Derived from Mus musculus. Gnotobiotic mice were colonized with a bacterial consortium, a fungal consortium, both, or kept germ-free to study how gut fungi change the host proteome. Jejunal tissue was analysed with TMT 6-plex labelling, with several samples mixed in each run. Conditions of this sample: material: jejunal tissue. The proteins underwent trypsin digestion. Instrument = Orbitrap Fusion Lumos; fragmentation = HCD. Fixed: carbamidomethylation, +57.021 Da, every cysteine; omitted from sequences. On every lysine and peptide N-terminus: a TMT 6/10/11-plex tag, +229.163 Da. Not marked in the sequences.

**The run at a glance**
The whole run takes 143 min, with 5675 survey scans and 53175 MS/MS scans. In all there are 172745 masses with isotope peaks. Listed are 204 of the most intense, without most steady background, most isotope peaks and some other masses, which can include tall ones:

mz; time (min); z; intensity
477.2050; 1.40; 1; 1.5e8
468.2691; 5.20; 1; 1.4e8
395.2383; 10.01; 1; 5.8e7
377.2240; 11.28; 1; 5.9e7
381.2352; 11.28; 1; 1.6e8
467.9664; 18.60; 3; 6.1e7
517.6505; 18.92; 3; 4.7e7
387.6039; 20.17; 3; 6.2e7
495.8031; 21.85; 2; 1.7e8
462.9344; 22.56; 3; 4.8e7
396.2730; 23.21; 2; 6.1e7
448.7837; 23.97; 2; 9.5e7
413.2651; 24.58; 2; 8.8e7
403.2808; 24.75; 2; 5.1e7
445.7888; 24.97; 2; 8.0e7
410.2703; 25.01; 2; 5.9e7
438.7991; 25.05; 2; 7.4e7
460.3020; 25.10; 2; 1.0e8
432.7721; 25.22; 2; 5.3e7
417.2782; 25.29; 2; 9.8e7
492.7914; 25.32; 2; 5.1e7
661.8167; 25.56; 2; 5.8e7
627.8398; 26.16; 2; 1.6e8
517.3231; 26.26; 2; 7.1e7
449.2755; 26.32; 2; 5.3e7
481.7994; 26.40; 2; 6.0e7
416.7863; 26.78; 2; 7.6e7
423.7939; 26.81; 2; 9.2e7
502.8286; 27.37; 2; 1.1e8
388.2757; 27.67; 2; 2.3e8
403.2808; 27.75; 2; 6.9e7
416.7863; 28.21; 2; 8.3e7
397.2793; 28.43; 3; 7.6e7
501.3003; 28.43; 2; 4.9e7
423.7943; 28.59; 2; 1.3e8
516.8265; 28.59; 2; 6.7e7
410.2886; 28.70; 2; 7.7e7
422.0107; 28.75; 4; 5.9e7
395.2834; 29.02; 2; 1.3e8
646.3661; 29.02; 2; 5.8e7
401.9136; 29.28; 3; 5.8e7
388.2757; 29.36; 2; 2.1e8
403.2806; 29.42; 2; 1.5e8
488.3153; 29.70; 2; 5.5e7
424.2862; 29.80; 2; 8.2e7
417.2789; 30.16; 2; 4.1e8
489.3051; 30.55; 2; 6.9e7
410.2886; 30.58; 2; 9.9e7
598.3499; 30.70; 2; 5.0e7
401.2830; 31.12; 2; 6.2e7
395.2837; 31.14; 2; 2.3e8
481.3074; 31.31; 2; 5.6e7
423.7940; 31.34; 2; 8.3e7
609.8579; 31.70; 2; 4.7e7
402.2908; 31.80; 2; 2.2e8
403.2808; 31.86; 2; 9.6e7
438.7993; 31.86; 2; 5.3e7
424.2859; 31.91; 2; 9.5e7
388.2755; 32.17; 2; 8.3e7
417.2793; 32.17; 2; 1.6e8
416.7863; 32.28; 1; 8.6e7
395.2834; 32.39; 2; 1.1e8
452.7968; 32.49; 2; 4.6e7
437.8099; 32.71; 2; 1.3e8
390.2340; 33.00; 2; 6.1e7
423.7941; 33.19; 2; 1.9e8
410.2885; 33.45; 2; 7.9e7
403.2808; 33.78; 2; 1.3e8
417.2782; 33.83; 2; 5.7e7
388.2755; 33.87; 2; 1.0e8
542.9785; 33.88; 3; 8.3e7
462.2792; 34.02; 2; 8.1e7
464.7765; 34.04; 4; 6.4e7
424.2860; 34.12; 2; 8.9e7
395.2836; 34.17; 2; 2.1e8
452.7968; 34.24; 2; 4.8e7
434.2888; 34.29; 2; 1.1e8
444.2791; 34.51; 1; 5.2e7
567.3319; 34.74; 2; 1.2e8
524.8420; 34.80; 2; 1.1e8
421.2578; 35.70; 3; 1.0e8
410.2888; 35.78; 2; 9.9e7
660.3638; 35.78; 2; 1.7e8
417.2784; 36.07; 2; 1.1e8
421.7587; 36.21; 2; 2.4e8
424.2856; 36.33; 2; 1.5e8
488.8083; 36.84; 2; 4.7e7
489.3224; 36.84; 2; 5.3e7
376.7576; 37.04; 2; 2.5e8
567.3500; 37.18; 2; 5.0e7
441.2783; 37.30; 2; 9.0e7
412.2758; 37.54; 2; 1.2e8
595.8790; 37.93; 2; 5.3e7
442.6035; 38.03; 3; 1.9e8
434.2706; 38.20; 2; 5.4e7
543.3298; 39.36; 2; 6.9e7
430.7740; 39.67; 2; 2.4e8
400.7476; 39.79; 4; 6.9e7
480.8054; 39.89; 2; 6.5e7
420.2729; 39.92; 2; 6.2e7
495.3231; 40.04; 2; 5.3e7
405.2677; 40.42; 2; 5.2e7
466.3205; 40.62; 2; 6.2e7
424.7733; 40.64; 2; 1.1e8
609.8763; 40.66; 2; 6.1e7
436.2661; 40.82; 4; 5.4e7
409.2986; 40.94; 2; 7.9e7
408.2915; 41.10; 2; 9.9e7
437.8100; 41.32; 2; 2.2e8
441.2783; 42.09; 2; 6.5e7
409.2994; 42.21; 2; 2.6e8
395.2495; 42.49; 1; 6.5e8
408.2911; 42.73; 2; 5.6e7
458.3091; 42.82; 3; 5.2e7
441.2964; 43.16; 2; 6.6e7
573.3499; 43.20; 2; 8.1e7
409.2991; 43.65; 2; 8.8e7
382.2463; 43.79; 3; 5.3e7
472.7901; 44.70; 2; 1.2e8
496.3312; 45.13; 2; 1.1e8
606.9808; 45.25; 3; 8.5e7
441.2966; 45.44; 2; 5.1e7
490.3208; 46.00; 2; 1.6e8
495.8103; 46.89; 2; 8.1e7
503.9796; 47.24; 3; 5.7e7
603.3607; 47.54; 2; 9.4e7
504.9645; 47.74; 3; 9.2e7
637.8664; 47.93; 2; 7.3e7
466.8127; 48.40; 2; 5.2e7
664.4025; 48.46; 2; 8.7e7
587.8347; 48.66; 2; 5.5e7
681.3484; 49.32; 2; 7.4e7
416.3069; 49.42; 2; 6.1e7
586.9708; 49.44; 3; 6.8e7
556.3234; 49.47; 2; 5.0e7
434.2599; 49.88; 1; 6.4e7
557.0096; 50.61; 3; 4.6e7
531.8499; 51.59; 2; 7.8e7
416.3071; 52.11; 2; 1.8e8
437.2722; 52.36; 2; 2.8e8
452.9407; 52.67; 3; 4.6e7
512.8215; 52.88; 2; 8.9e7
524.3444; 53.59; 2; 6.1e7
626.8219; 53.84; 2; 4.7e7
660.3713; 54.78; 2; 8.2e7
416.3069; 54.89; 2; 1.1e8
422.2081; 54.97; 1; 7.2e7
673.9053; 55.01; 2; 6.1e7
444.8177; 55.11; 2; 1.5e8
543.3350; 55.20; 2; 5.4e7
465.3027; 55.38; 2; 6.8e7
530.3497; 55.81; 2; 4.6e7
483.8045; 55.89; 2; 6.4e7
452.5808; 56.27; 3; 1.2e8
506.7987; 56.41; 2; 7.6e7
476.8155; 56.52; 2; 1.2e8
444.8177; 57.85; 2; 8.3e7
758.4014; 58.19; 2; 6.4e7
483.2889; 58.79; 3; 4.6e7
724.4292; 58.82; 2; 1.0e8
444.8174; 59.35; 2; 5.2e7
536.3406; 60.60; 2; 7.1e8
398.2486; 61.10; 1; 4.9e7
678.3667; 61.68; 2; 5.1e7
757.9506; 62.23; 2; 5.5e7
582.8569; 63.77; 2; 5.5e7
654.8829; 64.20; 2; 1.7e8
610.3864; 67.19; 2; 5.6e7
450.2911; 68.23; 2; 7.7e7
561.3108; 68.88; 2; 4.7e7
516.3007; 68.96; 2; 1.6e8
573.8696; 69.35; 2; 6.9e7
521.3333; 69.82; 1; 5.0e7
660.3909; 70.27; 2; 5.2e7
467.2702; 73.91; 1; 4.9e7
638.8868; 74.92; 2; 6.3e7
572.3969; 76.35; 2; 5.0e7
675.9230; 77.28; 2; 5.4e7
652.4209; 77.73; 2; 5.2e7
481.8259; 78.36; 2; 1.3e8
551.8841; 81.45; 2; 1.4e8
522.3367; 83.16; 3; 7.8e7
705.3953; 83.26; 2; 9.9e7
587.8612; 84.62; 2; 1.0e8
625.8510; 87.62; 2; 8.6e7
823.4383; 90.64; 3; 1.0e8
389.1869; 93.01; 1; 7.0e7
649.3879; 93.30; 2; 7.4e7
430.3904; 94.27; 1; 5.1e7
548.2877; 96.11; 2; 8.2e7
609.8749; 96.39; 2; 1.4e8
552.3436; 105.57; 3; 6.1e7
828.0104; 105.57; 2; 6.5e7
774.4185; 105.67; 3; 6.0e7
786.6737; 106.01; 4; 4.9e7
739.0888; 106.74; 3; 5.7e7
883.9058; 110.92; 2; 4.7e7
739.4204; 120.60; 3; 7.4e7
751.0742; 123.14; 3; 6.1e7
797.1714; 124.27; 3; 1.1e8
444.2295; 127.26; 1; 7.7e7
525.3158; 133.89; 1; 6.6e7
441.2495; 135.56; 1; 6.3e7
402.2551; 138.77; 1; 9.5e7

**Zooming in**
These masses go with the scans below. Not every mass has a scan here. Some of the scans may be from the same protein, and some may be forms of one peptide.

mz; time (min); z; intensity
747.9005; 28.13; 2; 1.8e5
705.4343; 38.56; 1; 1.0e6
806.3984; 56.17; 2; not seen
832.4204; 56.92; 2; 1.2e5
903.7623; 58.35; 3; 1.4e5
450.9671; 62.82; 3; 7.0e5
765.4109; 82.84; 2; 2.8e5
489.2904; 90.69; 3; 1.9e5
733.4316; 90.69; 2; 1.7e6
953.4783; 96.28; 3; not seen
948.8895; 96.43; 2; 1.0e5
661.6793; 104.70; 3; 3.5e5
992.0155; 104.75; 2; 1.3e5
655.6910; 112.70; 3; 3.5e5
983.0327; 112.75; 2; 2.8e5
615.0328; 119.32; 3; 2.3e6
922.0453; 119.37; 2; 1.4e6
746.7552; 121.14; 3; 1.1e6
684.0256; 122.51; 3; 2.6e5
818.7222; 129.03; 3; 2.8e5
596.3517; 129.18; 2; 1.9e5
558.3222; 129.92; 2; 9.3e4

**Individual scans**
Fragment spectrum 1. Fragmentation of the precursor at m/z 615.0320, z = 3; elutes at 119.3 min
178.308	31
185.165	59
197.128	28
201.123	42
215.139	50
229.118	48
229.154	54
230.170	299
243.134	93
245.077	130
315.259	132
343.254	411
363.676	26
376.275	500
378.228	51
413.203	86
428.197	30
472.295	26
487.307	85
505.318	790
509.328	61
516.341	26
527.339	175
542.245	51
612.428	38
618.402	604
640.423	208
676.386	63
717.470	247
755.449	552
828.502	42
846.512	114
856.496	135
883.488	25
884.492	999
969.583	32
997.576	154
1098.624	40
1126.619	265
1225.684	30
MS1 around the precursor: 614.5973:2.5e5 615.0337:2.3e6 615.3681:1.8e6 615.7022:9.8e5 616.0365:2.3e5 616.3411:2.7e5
Peptide call: IPSLDELEVIEK (almost certain)
Fragment ions:
178.308	31	none
185.165	59	none
197.128	28	none
201.123	42	int. SL
215.139	50	int. EL-28
229.118	48	int. LD
229.154	54	none
230.170	299	cleaved tag
243.134	93	int. EL
245.077	130	int. DE
315.259	132	a1
343.254	411	b1
363.676	26	none
376.275	500	y1
378.228	51	none
413.203	86	int. PSLD
428.197	30	none
472.295	26	none
487.307	85	y2-18
505.318	790	y2
509.328	61	b3-18
516.341	26	none
527.339	175	b3
542.245	51	int. PSLDE
612.428	38	a4
618.402	604	y3
640.423	208	b4
676.386	63	none
717.470	247	y4
755.449	552	b5
828.502	42	y5-18
846.512	114	y5
856.496	135	a6
883.488	25	none
884.492	999	b6
969.583	32	a7
997.576	154	b7
1098.624	40	a8
1126.619	265	b8
1225.684	30	b9

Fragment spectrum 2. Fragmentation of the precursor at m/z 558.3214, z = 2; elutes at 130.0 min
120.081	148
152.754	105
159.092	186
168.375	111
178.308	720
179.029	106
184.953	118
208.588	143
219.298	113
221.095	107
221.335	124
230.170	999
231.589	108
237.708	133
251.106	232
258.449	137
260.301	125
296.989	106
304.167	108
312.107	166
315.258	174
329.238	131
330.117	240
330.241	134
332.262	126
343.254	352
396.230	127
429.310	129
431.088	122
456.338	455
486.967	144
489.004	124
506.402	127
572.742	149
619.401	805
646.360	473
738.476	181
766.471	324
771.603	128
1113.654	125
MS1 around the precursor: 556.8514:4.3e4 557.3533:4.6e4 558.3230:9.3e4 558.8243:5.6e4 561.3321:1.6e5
Peptide call: IIYFVTM (highly likely)
Fragment ions:
120.081	148	Imm-F
152.754	105	none
159.092	186	none
168.375	111	none
178.308	720	none
179.029	106	none
184.953	118	none
208.588	143	none
219.298	113	none
221.095	107	none
221.335	124	none
230.170	999	cleaved tag
231.589	108	none
237.708	133	none
251.106	232	y2
258.449	137	none
260.301	125	none
296.989	106	none
304.167	108	none
312.107	166	none
315.258	174	a1
329.238	131	none
330.117	240	none
330.241	134	none
332.262	126	none
343.254	352	b1
396.230	127	none
429.310	129	none
431.088	122	none
456.338	455	b2
486.967	144	none
489.004	124	none
506.402	127	none
572.742	149	none
619.401	805	b3
646.360	473	none
738.476	181	a4
766.471	324	b4
771.603	128	none
1113.654	125	none

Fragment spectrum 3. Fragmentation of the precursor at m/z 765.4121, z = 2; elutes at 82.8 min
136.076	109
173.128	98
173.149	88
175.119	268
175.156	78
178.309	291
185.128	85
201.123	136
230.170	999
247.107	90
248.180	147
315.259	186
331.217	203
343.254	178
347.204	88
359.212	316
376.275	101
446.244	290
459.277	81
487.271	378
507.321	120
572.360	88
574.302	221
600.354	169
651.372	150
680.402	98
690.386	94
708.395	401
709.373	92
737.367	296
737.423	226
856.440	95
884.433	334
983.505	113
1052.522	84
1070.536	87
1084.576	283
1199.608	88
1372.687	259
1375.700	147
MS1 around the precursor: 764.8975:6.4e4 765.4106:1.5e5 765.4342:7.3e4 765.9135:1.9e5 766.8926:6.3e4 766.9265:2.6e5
Peptide call: TDQYFVSIATR (almost certain)
Fragment ions:
136.076	109	Imm-Y
173.128	98	none
173.149	88	none
175.119	268	y1
175.156	78	none
178.309	291	none
185.128	85	none
201.123	136	none
230.170	999	cleaved tag
247.107	90	none
248.180	147	none
315.259	186	none
331.217	203	b1
343.254	178	none
347.204	88	y3
359.212	316	none
376.275	101	none
446.244	290	b2
459.277	81	none
487.271	378	none
507.321	120	none
572.360	88	none
574.302	221	b3
600.354	169	none
651.372	150	none
680.402	98	none
690.386	94	none
708.395	401	none
709.373	92	a4
737.367	296	b4
737.423	226	none
856.440	95	a5
884.433	334	b5
983.505	113	b6
1052.522	84	b7-18
1070.536	87	b7
1084.576	283	y9
1199.608	88	y10
1372.687	259	none
1375.700	147	none

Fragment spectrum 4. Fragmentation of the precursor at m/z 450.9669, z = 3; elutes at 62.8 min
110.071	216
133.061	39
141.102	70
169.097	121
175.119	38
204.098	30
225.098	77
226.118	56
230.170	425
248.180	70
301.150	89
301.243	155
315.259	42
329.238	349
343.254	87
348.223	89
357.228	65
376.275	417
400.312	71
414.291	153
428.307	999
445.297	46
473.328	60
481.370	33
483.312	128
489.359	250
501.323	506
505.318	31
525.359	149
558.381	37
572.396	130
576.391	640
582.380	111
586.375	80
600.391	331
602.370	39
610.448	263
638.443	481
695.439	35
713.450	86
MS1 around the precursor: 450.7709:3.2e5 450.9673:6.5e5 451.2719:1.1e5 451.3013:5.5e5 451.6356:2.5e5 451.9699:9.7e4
Peptide call: VVPLHSLK (almost certain)
Fragment ions:
110.071	216	Imm-H
133.061	39	none
141.102	70	none
169.097	121	none
175.119	38	none
204.098	30	none
225.098	77	int. HS
226.118	56	none
230.170	425	cleaved tag
248.180	70	none
301.150	89	none
301.243	155	a1
315.259	42	none
329.238	349	b1
343.254	87	none
348.223	89	y4-18^2
357.228	65	y4^2
376.275	417	y1
400.312	71	a2
414.291	153	none
428.307	999	b2
445.297	46	none
473.328	60	none
481.370	33	none
483.312	128	none
489.359	250	y2
501.323	506	none
505.318	31	none
525.359	149	b3
558.381	37	y3-18
572.396	130	none
576.391	640	y3
582.380	111	none
586.375	80	none
600.391	331	none
602.370	39	none
610.448	263	a4
638.443	481	b4
695.439	35	y4-18
713.450	86	y4

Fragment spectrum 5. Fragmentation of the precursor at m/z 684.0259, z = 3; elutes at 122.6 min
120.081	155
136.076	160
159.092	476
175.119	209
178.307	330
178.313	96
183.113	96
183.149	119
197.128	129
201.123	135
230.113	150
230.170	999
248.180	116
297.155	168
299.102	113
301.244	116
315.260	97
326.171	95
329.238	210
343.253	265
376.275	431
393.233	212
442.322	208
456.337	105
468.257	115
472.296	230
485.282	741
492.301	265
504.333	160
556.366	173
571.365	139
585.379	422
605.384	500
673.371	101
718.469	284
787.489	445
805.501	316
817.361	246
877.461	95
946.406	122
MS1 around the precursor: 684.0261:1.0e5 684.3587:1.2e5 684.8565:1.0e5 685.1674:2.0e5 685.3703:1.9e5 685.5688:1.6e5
Peptide call: YVLLSIWEGCDPVNR (almost certain)
Fragment ions:
120.081	155	none
136.076	160	Imm-Y
159.092	476	Imm-W
175.119	209	y1
178.307	330	none
178.313	96	none
183.113	96	int. LS-18
183.149	119	none
197.128	129	int. PV
201.123	135	int. LS
230.113	150	none
230.170	999	cleaved tag
248.180	116	none
297.155	168	none
299.102	113	none
301.244	116	none
315.260	97	none
326.171	95	none
329.238	210	none
343.253	265	none
376.275	431	none
393.233	212	b1
442.322	208	none
456.337	105	none
468.257	115	y4-17
472.296	230	none
485.282	741	y4
492.301	265	b2
504.333	160	none
556.366	173	none
571.365	139	none
585.379	422	none
605.384	500	b3
673.371	101	none
718.469	284	b4
787.489	445	b5-18
805.501	316	b5
817.361	246	y7
877.461	95	none
946.406	122	y8

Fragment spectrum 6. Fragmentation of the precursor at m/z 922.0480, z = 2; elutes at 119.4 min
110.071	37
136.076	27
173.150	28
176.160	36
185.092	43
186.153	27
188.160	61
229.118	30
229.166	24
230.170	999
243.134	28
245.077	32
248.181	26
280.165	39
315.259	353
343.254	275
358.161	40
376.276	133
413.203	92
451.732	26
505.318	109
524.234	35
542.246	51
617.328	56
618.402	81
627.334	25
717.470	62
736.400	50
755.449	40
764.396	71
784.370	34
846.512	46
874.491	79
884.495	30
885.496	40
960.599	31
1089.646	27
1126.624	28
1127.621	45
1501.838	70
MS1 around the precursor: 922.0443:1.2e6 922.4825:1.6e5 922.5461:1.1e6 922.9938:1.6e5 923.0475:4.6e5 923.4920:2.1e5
Same neutral mass as scan 1, in a different charge state and at about the same time. The peaks in common include that scan's b5, b6, b8, y1, y2, y3, y4 and y5.
Peptide call: IPSLDELEVIEK (almost certain)
Fragment ions:
110.071	37	none
136.076	27	none
173.150	28	none
176.160	36	none
185.092	43	none
186.153	27	none
188.160	61	none
229.118	30	none
229.166	24	none
230.170	999	cleaved tag
243.134	28	none
245.077	32	none
248.181	26	none
280.165	39	none
315.259	353	a1
343.254	275	b1
358.161	40	int. LDE
376.276	133	y1
413.203	92	int. PSLD
451.732	26	none
505.318	109	y2
524.234	35	none
542.246	51	int. PSLDE
617.328	56	none
618.402	81	y3
627.334	25	none
717.470	62	y4
736.400	50	none
755.449	40	b5
764.396	71	none
784.370	34	none
846.512	46	y5
874.491	79	none
884.495	30	b6
885.496	40	none
960.599	31	none
1089.646	27	none
1126.624	28	b8
1127.621	45	none
1501.838	70	none

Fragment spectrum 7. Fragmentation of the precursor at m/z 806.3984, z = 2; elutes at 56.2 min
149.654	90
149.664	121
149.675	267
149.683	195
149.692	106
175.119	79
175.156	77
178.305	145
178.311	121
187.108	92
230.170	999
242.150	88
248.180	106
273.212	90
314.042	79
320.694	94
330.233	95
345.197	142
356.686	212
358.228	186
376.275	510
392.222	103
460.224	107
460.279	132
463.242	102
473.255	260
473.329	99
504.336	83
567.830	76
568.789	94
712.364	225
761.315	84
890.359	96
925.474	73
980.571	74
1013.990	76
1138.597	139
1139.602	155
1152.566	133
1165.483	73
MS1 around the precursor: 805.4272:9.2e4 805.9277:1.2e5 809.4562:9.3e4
Peptide call: DDGEDEFAGAK (almost certain)
Fragment ions:
149.654	90	none
149.664	121	none
149.675	267	none
149.683	195	none
149.692	106	none
175.119	79	none
175.156	77	none
178.305	145	none
178.311	121	none
187.108	92	none
230.170	999	cleaved tag
242.150	88	none
248.180	106	none
273.212	90	none
314.042	79	none
320.694	94	none
330.233	95	none
345.197	142	b1
356.686	212	none
358.228	186	none
376.275	510	y1
392.222	103	none
460.224	107	b2
460.279	132	none
463.242	102	none
473.255	260	none
473.329	99	none
504.336	83	y3
567.830	76	none
568.789	94	none
712.364	225	none
761.315	84	b5
890.359	96	b6
925.474	73	none
980.571	74	none
1013.990	76	none
1138.597	139	none
1139.602	155	none
1152.566	133	y9
1165.483	73	b9

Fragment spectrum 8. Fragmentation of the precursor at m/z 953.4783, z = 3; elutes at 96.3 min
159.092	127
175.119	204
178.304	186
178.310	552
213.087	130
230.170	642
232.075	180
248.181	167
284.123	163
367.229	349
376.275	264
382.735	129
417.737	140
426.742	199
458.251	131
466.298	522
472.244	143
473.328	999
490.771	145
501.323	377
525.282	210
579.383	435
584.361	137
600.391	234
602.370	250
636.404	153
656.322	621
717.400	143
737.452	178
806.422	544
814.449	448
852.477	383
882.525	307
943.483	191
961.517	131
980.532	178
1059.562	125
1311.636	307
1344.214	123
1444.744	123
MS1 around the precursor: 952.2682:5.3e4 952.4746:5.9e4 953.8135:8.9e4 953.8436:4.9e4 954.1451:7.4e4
Peptide call: HVLGTDQSEDILCAEFPDEPK (almost certain)
Fragment ions:
159.092	127	none
175.119	204	none
178.304	186	none
178.310	552	none
213.087	130	int. PD
230.170	642	cleaved tag
232.075	180	int. CA
248.181	167	none
284.123	163	none
367.229	349	b1
376.275	264	y1
382.735	129	none
417.737	140	b6-18^2
426.742	199	b6^2
458.251	131	none
466.298	522	b2
472.244	143	none
473.328	999	y2
490.771	145	b7^2
501.323	377	none
525.282	210	b8-18^2
579.383	435	b3
584.361	137	y3-18
600.391	234	none
602.370	250	y3
636.404	153	b4
656.322	621	b10^2
717.400	143	y4
737.452	178	b5
806.422	544	none
814.449	448	y5
852.477	383	b6
882.525	307	none
943.483	191	none
961.517	131	y6
980.532	178	b7
1059.562	125	none
1311.636	307	b10
1344.214	123	none
1444.744	123	none

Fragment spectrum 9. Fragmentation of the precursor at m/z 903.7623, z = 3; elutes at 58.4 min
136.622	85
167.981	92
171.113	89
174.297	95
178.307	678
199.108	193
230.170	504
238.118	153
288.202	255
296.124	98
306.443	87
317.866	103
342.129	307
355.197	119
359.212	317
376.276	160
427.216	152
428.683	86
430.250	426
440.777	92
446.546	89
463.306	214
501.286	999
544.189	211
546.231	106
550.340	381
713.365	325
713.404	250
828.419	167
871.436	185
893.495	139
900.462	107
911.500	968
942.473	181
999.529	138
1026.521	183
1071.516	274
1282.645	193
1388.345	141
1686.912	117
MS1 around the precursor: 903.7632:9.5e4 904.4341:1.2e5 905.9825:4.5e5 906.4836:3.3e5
Peptide call: EAAPDTGAEPSPEDSDPTYSSK (almost certain)
Fragment ions:
136.622	85	none
167.981	92	none
171.113	89	int. PT-28
174.297	95	none
178.307	678	none
199.108	193	int. PT
230.170	504	cleaved tag
238.118	153	none
288.202	255	none
296.124	98	none
306.443	87	none
317.866	103	none
342.129	307	int. PED
355.197	119	none
359.212	317	b1
376.276	160	y1
427.216	152	none
428.683	86	none
430.250	426	b2
440.777	92	none
446.546	89	none
463.306	214	y2
501.286	999	b3
544.189	211	int. PEDSD
546.231	106	none
550.340	381	y3
713.365	325	b5
713.404	250	y4
828.419	167	none
871.436	185	b7
893.495	139	y6-18
900.462	107	none
911.500	968	y6
942.473	181	b8
999.529	138	none
1026.521	183	y7
1071.516	274	b9
1282.645	193	none
1388.345	141	none
1686.912	117	none

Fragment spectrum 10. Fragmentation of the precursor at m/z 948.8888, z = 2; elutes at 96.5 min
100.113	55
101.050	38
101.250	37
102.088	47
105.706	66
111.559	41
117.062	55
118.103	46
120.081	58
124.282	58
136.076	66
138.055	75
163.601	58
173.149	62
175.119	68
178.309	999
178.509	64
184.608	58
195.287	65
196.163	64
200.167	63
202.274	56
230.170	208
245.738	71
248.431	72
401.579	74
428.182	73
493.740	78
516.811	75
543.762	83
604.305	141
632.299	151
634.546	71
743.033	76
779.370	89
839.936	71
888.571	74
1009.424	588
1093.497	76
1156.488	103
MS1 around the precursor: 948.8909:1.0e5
Peptide call: QNCFDDFQCAAEY (about even)
Fragment ions:
100.113	55	none
101.050	38	none
101.250	37	none
102.088	47	none
105.706	66	none
111.559	41	none
117.062	55	none
118.103	46	none
120.081	58	Imm-F
124.282	58	none
136.076	66	Imm-Y
138.055	75	none
163.601	58	none
173.149	62	none
175.119	68	none
178.309	999	none
178.509	64	none
184.608	58	none
195.287	65	none
196.163	64	none
200.167	63	none
202.274	56	none
230.170	208	cleaved tag
245.738	71	none
248.431	72	none
401.579	74	none
428.182	73	none
493.740	78	none
516.811	75	none
543.762	83	none
604.305	141	a3
632.299	151	b3
634.546	71	none
743.033	76	none
779.370	89	b4
839.936	71	none
888.571	74	none
1009.424	588	b6
1093.497	76	none
1156.488	103	b7

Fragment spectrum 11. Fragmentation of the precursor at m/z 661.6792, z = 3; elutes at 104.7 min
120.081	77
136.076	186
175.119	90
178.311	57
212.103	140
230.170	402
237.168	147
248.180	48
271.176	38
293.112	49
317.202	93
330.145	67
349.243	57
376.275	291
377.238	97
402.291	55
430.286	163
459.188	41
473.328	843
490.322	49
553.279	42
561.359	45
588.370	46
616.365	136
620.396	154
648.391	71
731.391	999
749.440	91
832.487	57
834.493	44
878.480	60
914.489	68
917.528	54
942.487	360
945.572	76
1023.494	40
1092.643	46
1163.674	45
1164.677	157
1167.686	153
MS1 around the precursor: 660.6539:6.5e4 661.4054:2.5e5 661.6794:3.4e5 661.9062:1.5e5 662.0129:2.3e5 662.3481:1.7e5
Peptide call: SIWDPNYEEFPK (almost certain)
Fragment ions:
120.081	77	Imm-F
136.076	186	Imm-Y
175.119	90	none
178.311	57	none
212.103	140	int. PN
230.170	402	cleaved tag
237.168	147	y2^2
248.180	48	none
271.176	38	none
293.112	49	int. YE
317.202	93	b1
330.145	67	none
349.243	57	none
376.275	291	y1
377.238	97	none
402.291	55	a2
430.286	163	b2
459.188	41	none
473.328	843	y2
490.322	49	none
553.279	42	none
561.359	45	none
588.370	46	a3
616.365	136	b3
620.396	154	y3
648.391	71	none
731.391	999	b4
749.440	91	y4
832.487	57	none
834.493	44	none
878.480	60	y5
914.489	68	a6
917.528	54	none
942.487	360	b6
945.572	76	none
1023.494	40	none
1092.643	46	none
1163.674	45	none
1164.677	157	none
1167.686	153	none

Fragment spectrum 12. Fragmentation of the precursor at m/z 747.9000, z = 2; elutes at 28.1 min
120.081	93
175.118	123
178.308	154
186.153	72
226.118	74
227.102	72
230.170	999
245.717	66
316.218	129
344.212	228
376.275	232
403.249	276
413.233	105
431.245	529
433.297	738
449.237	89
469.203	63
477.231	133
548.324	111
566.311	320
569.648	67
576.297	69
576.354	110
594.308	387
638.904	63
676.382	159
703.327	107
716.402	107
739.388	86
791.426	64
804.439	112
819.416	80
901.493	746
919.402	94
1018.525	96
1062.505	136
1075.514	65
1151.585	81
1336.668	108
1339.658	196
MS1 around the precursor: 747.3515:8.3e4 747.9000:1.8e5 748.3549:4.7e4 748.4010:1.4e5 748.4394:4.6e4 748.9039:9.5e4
Peptide call: NSYPQQDGK (almost certain)
Fragment ions:
120.081	93	none
175.118	123	none
178.308	154	none
186.153	72	none
226.118	74	int. PQ
227.102	72	none
230.170	999	cleaved tag
245.717	66	none
316.218	129	a1
344.212	228	b1
376.275	232	y1
403.249	276	a2
413.233	105	b2-18
431.245	529	b2
433.297	738	y2
449.237	89	none
469.203	63	int. PQQD
477.231	133	none
548.324	111	y3
566.311	320	a3
569.648	67	none
576.297	69	y8^2
576.354	110	none
594.308	387	b3
638.904	63	none
676.382	159	y4
703.327	107	none
716.402	107	none
739.388	86	precursor-17^2
791.426	64	a5
804.439	112	y5
819.416	80	b5
901.493	746	y6
919.402	94	none
1018.525	96	none
1062.505	136	b7
1075.514	65	none
1151.585	81	y8
1336.668	108	none
1339.658	196	none

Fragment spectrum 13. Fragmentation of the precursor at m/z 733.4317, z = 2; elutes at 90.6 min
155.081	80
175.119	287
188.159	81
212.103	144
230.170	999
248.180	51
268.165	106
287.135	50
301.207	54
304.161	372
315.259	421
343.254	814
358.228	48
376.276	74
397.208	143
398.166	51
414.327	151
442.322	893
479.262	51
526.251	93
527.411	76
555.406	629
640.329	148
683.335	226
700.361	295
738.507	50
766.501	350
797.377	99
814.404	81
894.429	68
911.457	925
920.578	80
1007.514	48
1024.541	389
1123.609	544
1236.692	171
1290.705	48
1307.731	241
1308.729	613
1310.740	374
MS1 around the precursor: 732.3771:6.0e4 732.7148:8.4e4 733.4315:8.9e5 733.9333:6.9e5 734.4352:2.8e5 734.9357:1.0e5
Peptide call: LVLPNPGLEER (almost certain)
Fragment ions:
155.081	80	int. PG
175.119	287	y1
188.159	81	none
212.103	144	int. PN
230.170	999	cleaved tag
248.180	51	none
268.165	106	int. PGL
287.135	50	y2-17
301.207	54	none
304.161	372	y2
315.259	421	a1
343.254	814	b1
358.228	48	none
376.276	74	none
397.208	143	int. PGLE
398.166	51	none
414.327	151	a2
442.322	893	b2
479.262	51	int. PNPGL
526.251	93	int. PGLEE
527.411	76	a3
555.406	629	b3
640.329	148	none
683.335	226	y6-17
700.361	295	y6
738.507	50	a5
766.501	350	b5
797.377	99	y7-17
814.404	81	y7
894.429	68	y8-17
911.457	925	y8
920.578	80	b7
1007.514	48	y9-17
1024.541	389	y9
1123.609	544	y10
1236.692	171	none
1290.705	48	none
1307.731	241	none
1308.729	613	none
1310.740	374	none

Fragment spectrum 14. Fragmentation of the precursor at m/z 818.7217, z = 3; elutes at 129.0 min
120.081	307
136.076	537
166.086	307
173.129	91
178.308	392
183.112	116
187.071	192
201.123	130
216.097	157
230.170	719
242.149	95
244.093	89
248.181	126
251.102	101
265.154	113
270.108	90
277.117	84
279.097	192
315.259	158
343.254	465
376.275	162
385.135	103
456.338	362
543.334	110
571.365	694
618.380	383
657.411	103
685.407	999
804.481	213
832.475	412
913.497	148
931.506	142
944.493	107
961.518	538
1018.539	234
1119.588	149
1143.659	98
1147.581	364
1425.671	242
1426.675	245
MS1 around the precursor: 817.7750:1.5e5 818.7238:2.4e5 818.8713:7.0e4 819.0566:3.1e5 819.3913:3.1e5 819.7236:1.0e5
Peptide call: LIDNFEGEYDYVTNEGTVF (almost certain)
Fragment ions:
120.081	307	Imm-F
136.076	537	Imm-Y
166.086	307	y1
173.129	91	int. VT-28
178.308	392	none
183.112	116	int. VT-18
187.071	192	int. EG
201.123	130	int. VT
216.097	157	int. TN
230.170	719	cleaved tag
242.149	95	none
244.093	89	int. NE
248.181	126	none
251.102	101	int. YD-28
265.154	113	y2
270.108	90	none
277.117	84	int. FE
279.097	192	int. YD
315.259	158	a1
343.254	465	b1
376.275	162	none
385.135	103	none
456.338	362	b2
543.334	110	none
571.365	694	b3
618.380	383	none
657.411	103	a4
685.407	999	b4
804.481	213	a5
832.475	412	b5
913.497	148	none
931.506	142	none
944.493	107	b6-17
961.518	538	b6
1018.539	234	b7
1119.588	149	a8
1143.659	98	none
1147.581	364	b8
1425.671	242	b10
1426.675	245	b10 iso1

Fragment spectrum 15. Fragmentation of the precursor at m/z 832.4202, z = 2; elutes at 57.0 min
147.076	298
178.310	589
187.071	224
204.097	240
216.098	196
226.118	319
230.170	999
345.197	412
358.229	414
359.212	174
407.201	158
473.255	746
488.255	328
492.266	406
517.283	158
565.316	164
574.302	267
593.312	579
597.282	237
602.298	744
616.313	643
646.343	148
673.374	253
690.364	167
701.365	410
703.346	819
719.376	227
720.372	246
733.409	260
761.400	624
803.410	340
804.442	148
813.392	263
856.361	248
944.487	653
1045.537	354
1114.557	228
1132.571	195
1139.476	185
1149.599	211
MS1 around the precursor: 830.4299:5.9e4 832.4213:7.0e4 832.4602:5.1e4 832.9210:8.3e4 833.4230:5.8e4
Peptide call: EEQSQITSQVTGQ (almost certain)
Fragment ions:
147.076	298	y1
178.310	589	none
187.071	224	y2-17
204.097	240	y2
216.098	196	none
226.118	319	none
230.170	999	cleaved tag
345.197	412	none
358.229	414	none
359.212	174	b1
407.201	158	none
473.255	746	none
488.255	328	b2
492.266	406	none
517.283	158	none
565.316	164	none
574.302	267	none
593.312	579	none
597.282	237	none
602.298	744	none
616.313	643	b3
646.343	148	none
673.374	253	none
690.364	167	none
701.365	410	none
703.346	819	b4
719.376	227	none
720.372	246	none
733.409	260	none
761.400	624	none
803.410	340	none
804.442	148	none
813.392	263	b5-18
856.361	248	none
944.487	653	b6
1045.537	354	b7
1114.557	228	b8-18
1132.571	195	b8
1139.476	185	none
1149.599	211	none

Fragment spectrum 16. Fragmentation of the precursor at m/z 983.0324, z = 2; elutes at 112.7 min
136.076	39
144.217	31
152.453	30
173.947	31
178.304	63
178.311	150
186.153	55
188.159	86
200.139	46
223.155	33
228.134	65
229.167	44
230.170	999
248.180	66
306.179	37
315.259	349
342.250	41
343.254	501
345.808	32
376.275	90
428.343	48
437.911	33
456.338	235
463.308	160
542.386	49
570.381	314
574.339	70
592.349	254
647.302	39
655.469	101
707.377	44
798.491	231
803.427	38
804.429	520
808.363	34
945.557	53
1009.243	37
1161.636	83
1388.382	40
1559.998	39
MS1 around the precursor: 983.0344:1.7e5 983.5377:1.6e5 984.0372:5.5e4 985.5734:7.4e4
Peptide call: LINIDFTDPDESK (almost certain)
Fragment ions:
136.076	39	none
144.217	31	none
152.453	30	none
173.947	31	none
178.304	63	none
178.311	150	none
186.153	55	none
188.159	86	none
200.139	46	int. IN-28
223.155	33	none
228.134	65	int. IN
229.167	44	none
230.170	999	cleaved tag
248.180	66	none
306.179	37	none
315.259	349	a1
342.250	41	none
343.254	501	b1
345.808	32	none
376.275	90	y1
428.343	48	a2
437.911	33	none
456.338	235	b2
463.308	160	y2
542.386	49	a3
570.381	314	b3
574.339	70	y3-18
592.349	254	y3
647.302	39	none
655.469	101	none
707.377	44	y4
798.491	231	b5
803.427	38	none
804.429	520	y5
808.363	34	none
945.557	53	b6
1009.243	37	none
1161.636	83	b8
1388.382	40	none
1559.998	39	none

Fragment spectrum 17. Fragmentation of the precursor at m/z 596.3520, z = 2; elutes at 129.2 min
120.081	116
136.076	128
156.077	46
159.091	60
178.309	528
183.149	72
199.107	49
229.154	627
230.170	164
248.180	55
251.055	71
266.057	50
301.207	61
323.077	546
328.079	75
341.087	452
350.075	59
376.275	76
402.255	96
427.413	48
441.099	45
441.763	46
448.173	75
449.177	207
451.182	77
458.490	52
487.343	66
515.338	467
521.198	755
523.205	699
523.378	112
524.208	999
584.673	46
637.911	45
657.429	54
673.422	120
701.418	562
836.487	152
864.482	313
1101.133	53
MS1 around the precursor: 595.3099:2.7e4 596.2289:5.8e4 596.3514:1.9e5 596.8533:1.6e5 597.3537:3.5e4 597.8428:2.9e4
Peptide call: ATLWYVPL (almost certain)
Fragment ions:
120.081	116	none
136.076	128	Imm-Y
156.077	46	none
159.091	60	Imm-W
178.309	528	none
183.149	72	none
199.107	49	none
229.154	627	y2
230.170	164	cleaved tag
248.180	55	none
251.055	71	none
266.057	50	none
301.207	61	b1
323.077	546	none
328.079	75	none
341.087	452	none
350.075	59	none
376.275	76	none
402.255	96	b2
427.413	48	none
441.099	45	none
441.763	46	none
448.173	75	none
449.177	207	none
451.182	77	none
458.490	52	none
487.343	66	a3
515.338	467	b3
521.198	755	none
523.205	699	none
523.378	112	none
524.208	999	none
584.673	46	none
637.911	45	none
657.429	54	none
673.422	120	a4
701.418	562	b4
836.487	152	a5
864.482	313	b5
1101.133	53	none

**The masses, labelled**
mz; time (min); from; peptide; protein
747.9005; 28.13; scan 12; NSYPQQDGK; Prep
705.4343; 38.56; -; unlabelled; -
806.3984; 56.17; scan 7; DDGEDEFAGAK; Ccar2
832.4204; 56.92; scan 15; EEQSQITSQVTGQ; Ap2m1
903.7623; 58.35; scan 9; EAAPDTGAEPSPEDSDPTYSSK; Ccar2
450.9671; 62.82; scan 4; VVPLHSLK; Prep
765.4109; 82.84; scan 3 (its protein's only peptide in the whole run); TDQYFVSIATR; Nat8f4 (rests on one peptide)
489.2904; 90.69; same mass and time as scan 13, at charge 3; LVLPNPGLEER; Slc6a19
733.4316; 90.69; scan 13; LVLPNPGLEER; Slc6a19
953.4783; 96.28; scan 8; HVLGTDQSEDILCAEFPDEPK; Prep
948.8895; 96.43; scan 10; QNCFDDFQCAAEY (only a guess); Prep, if the peptide is right
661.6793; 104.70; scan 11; SIWDPNYEEFPK; Slc6a19
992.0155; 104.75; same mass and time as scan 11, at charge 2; SIWDPNYEEFPK; Slc6a19
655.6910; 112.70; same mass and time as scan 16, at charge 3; LINIDFTDPDESK; Prep
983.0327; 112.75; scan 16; LINIDFTDPDESK; Prep
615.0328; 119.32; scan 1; IPSLDELEVIEK; Slc6a19
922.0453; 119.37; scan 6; IPSLDELEVIEK; Slc6a19
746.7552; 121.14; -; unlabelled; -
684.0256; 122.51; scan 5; YVLLSIWEGCDPVNR; Prep
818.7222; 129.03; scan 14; LIDNFEGEYDYVTNEGTVF; Prep
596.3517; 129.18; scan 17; ATLWYVPL; Acot7
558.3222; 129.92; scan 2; IIYFVTM; Mtnd5

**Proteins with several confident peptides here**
- Scans 1, 6, 11 and 13: 3 peptides of Sodium-dependent neutral amino acid transporter B(0)AT1 (Slc6a19, Q9D687). These scans cover residues 4-26 and 561-572 of its 634 residues.
- Scans 4, 5, 8, 12, 14 and 16: 6 peptides of Prolyl endopeptidase (Prep, Q9QUR6). These scans cover residues 188-196, 213-233, 246-260, 282-300, 313-325 and 644-651 of its 710 residues. Scan 10 may belong here too.
- Scans 7 and 9: 2 peptides of Cell cycle and apoptosis regulator protein 2 (Ccar2, Q8VDP4). These scans cover residues 288-309 and 656-666 of its 922 residues.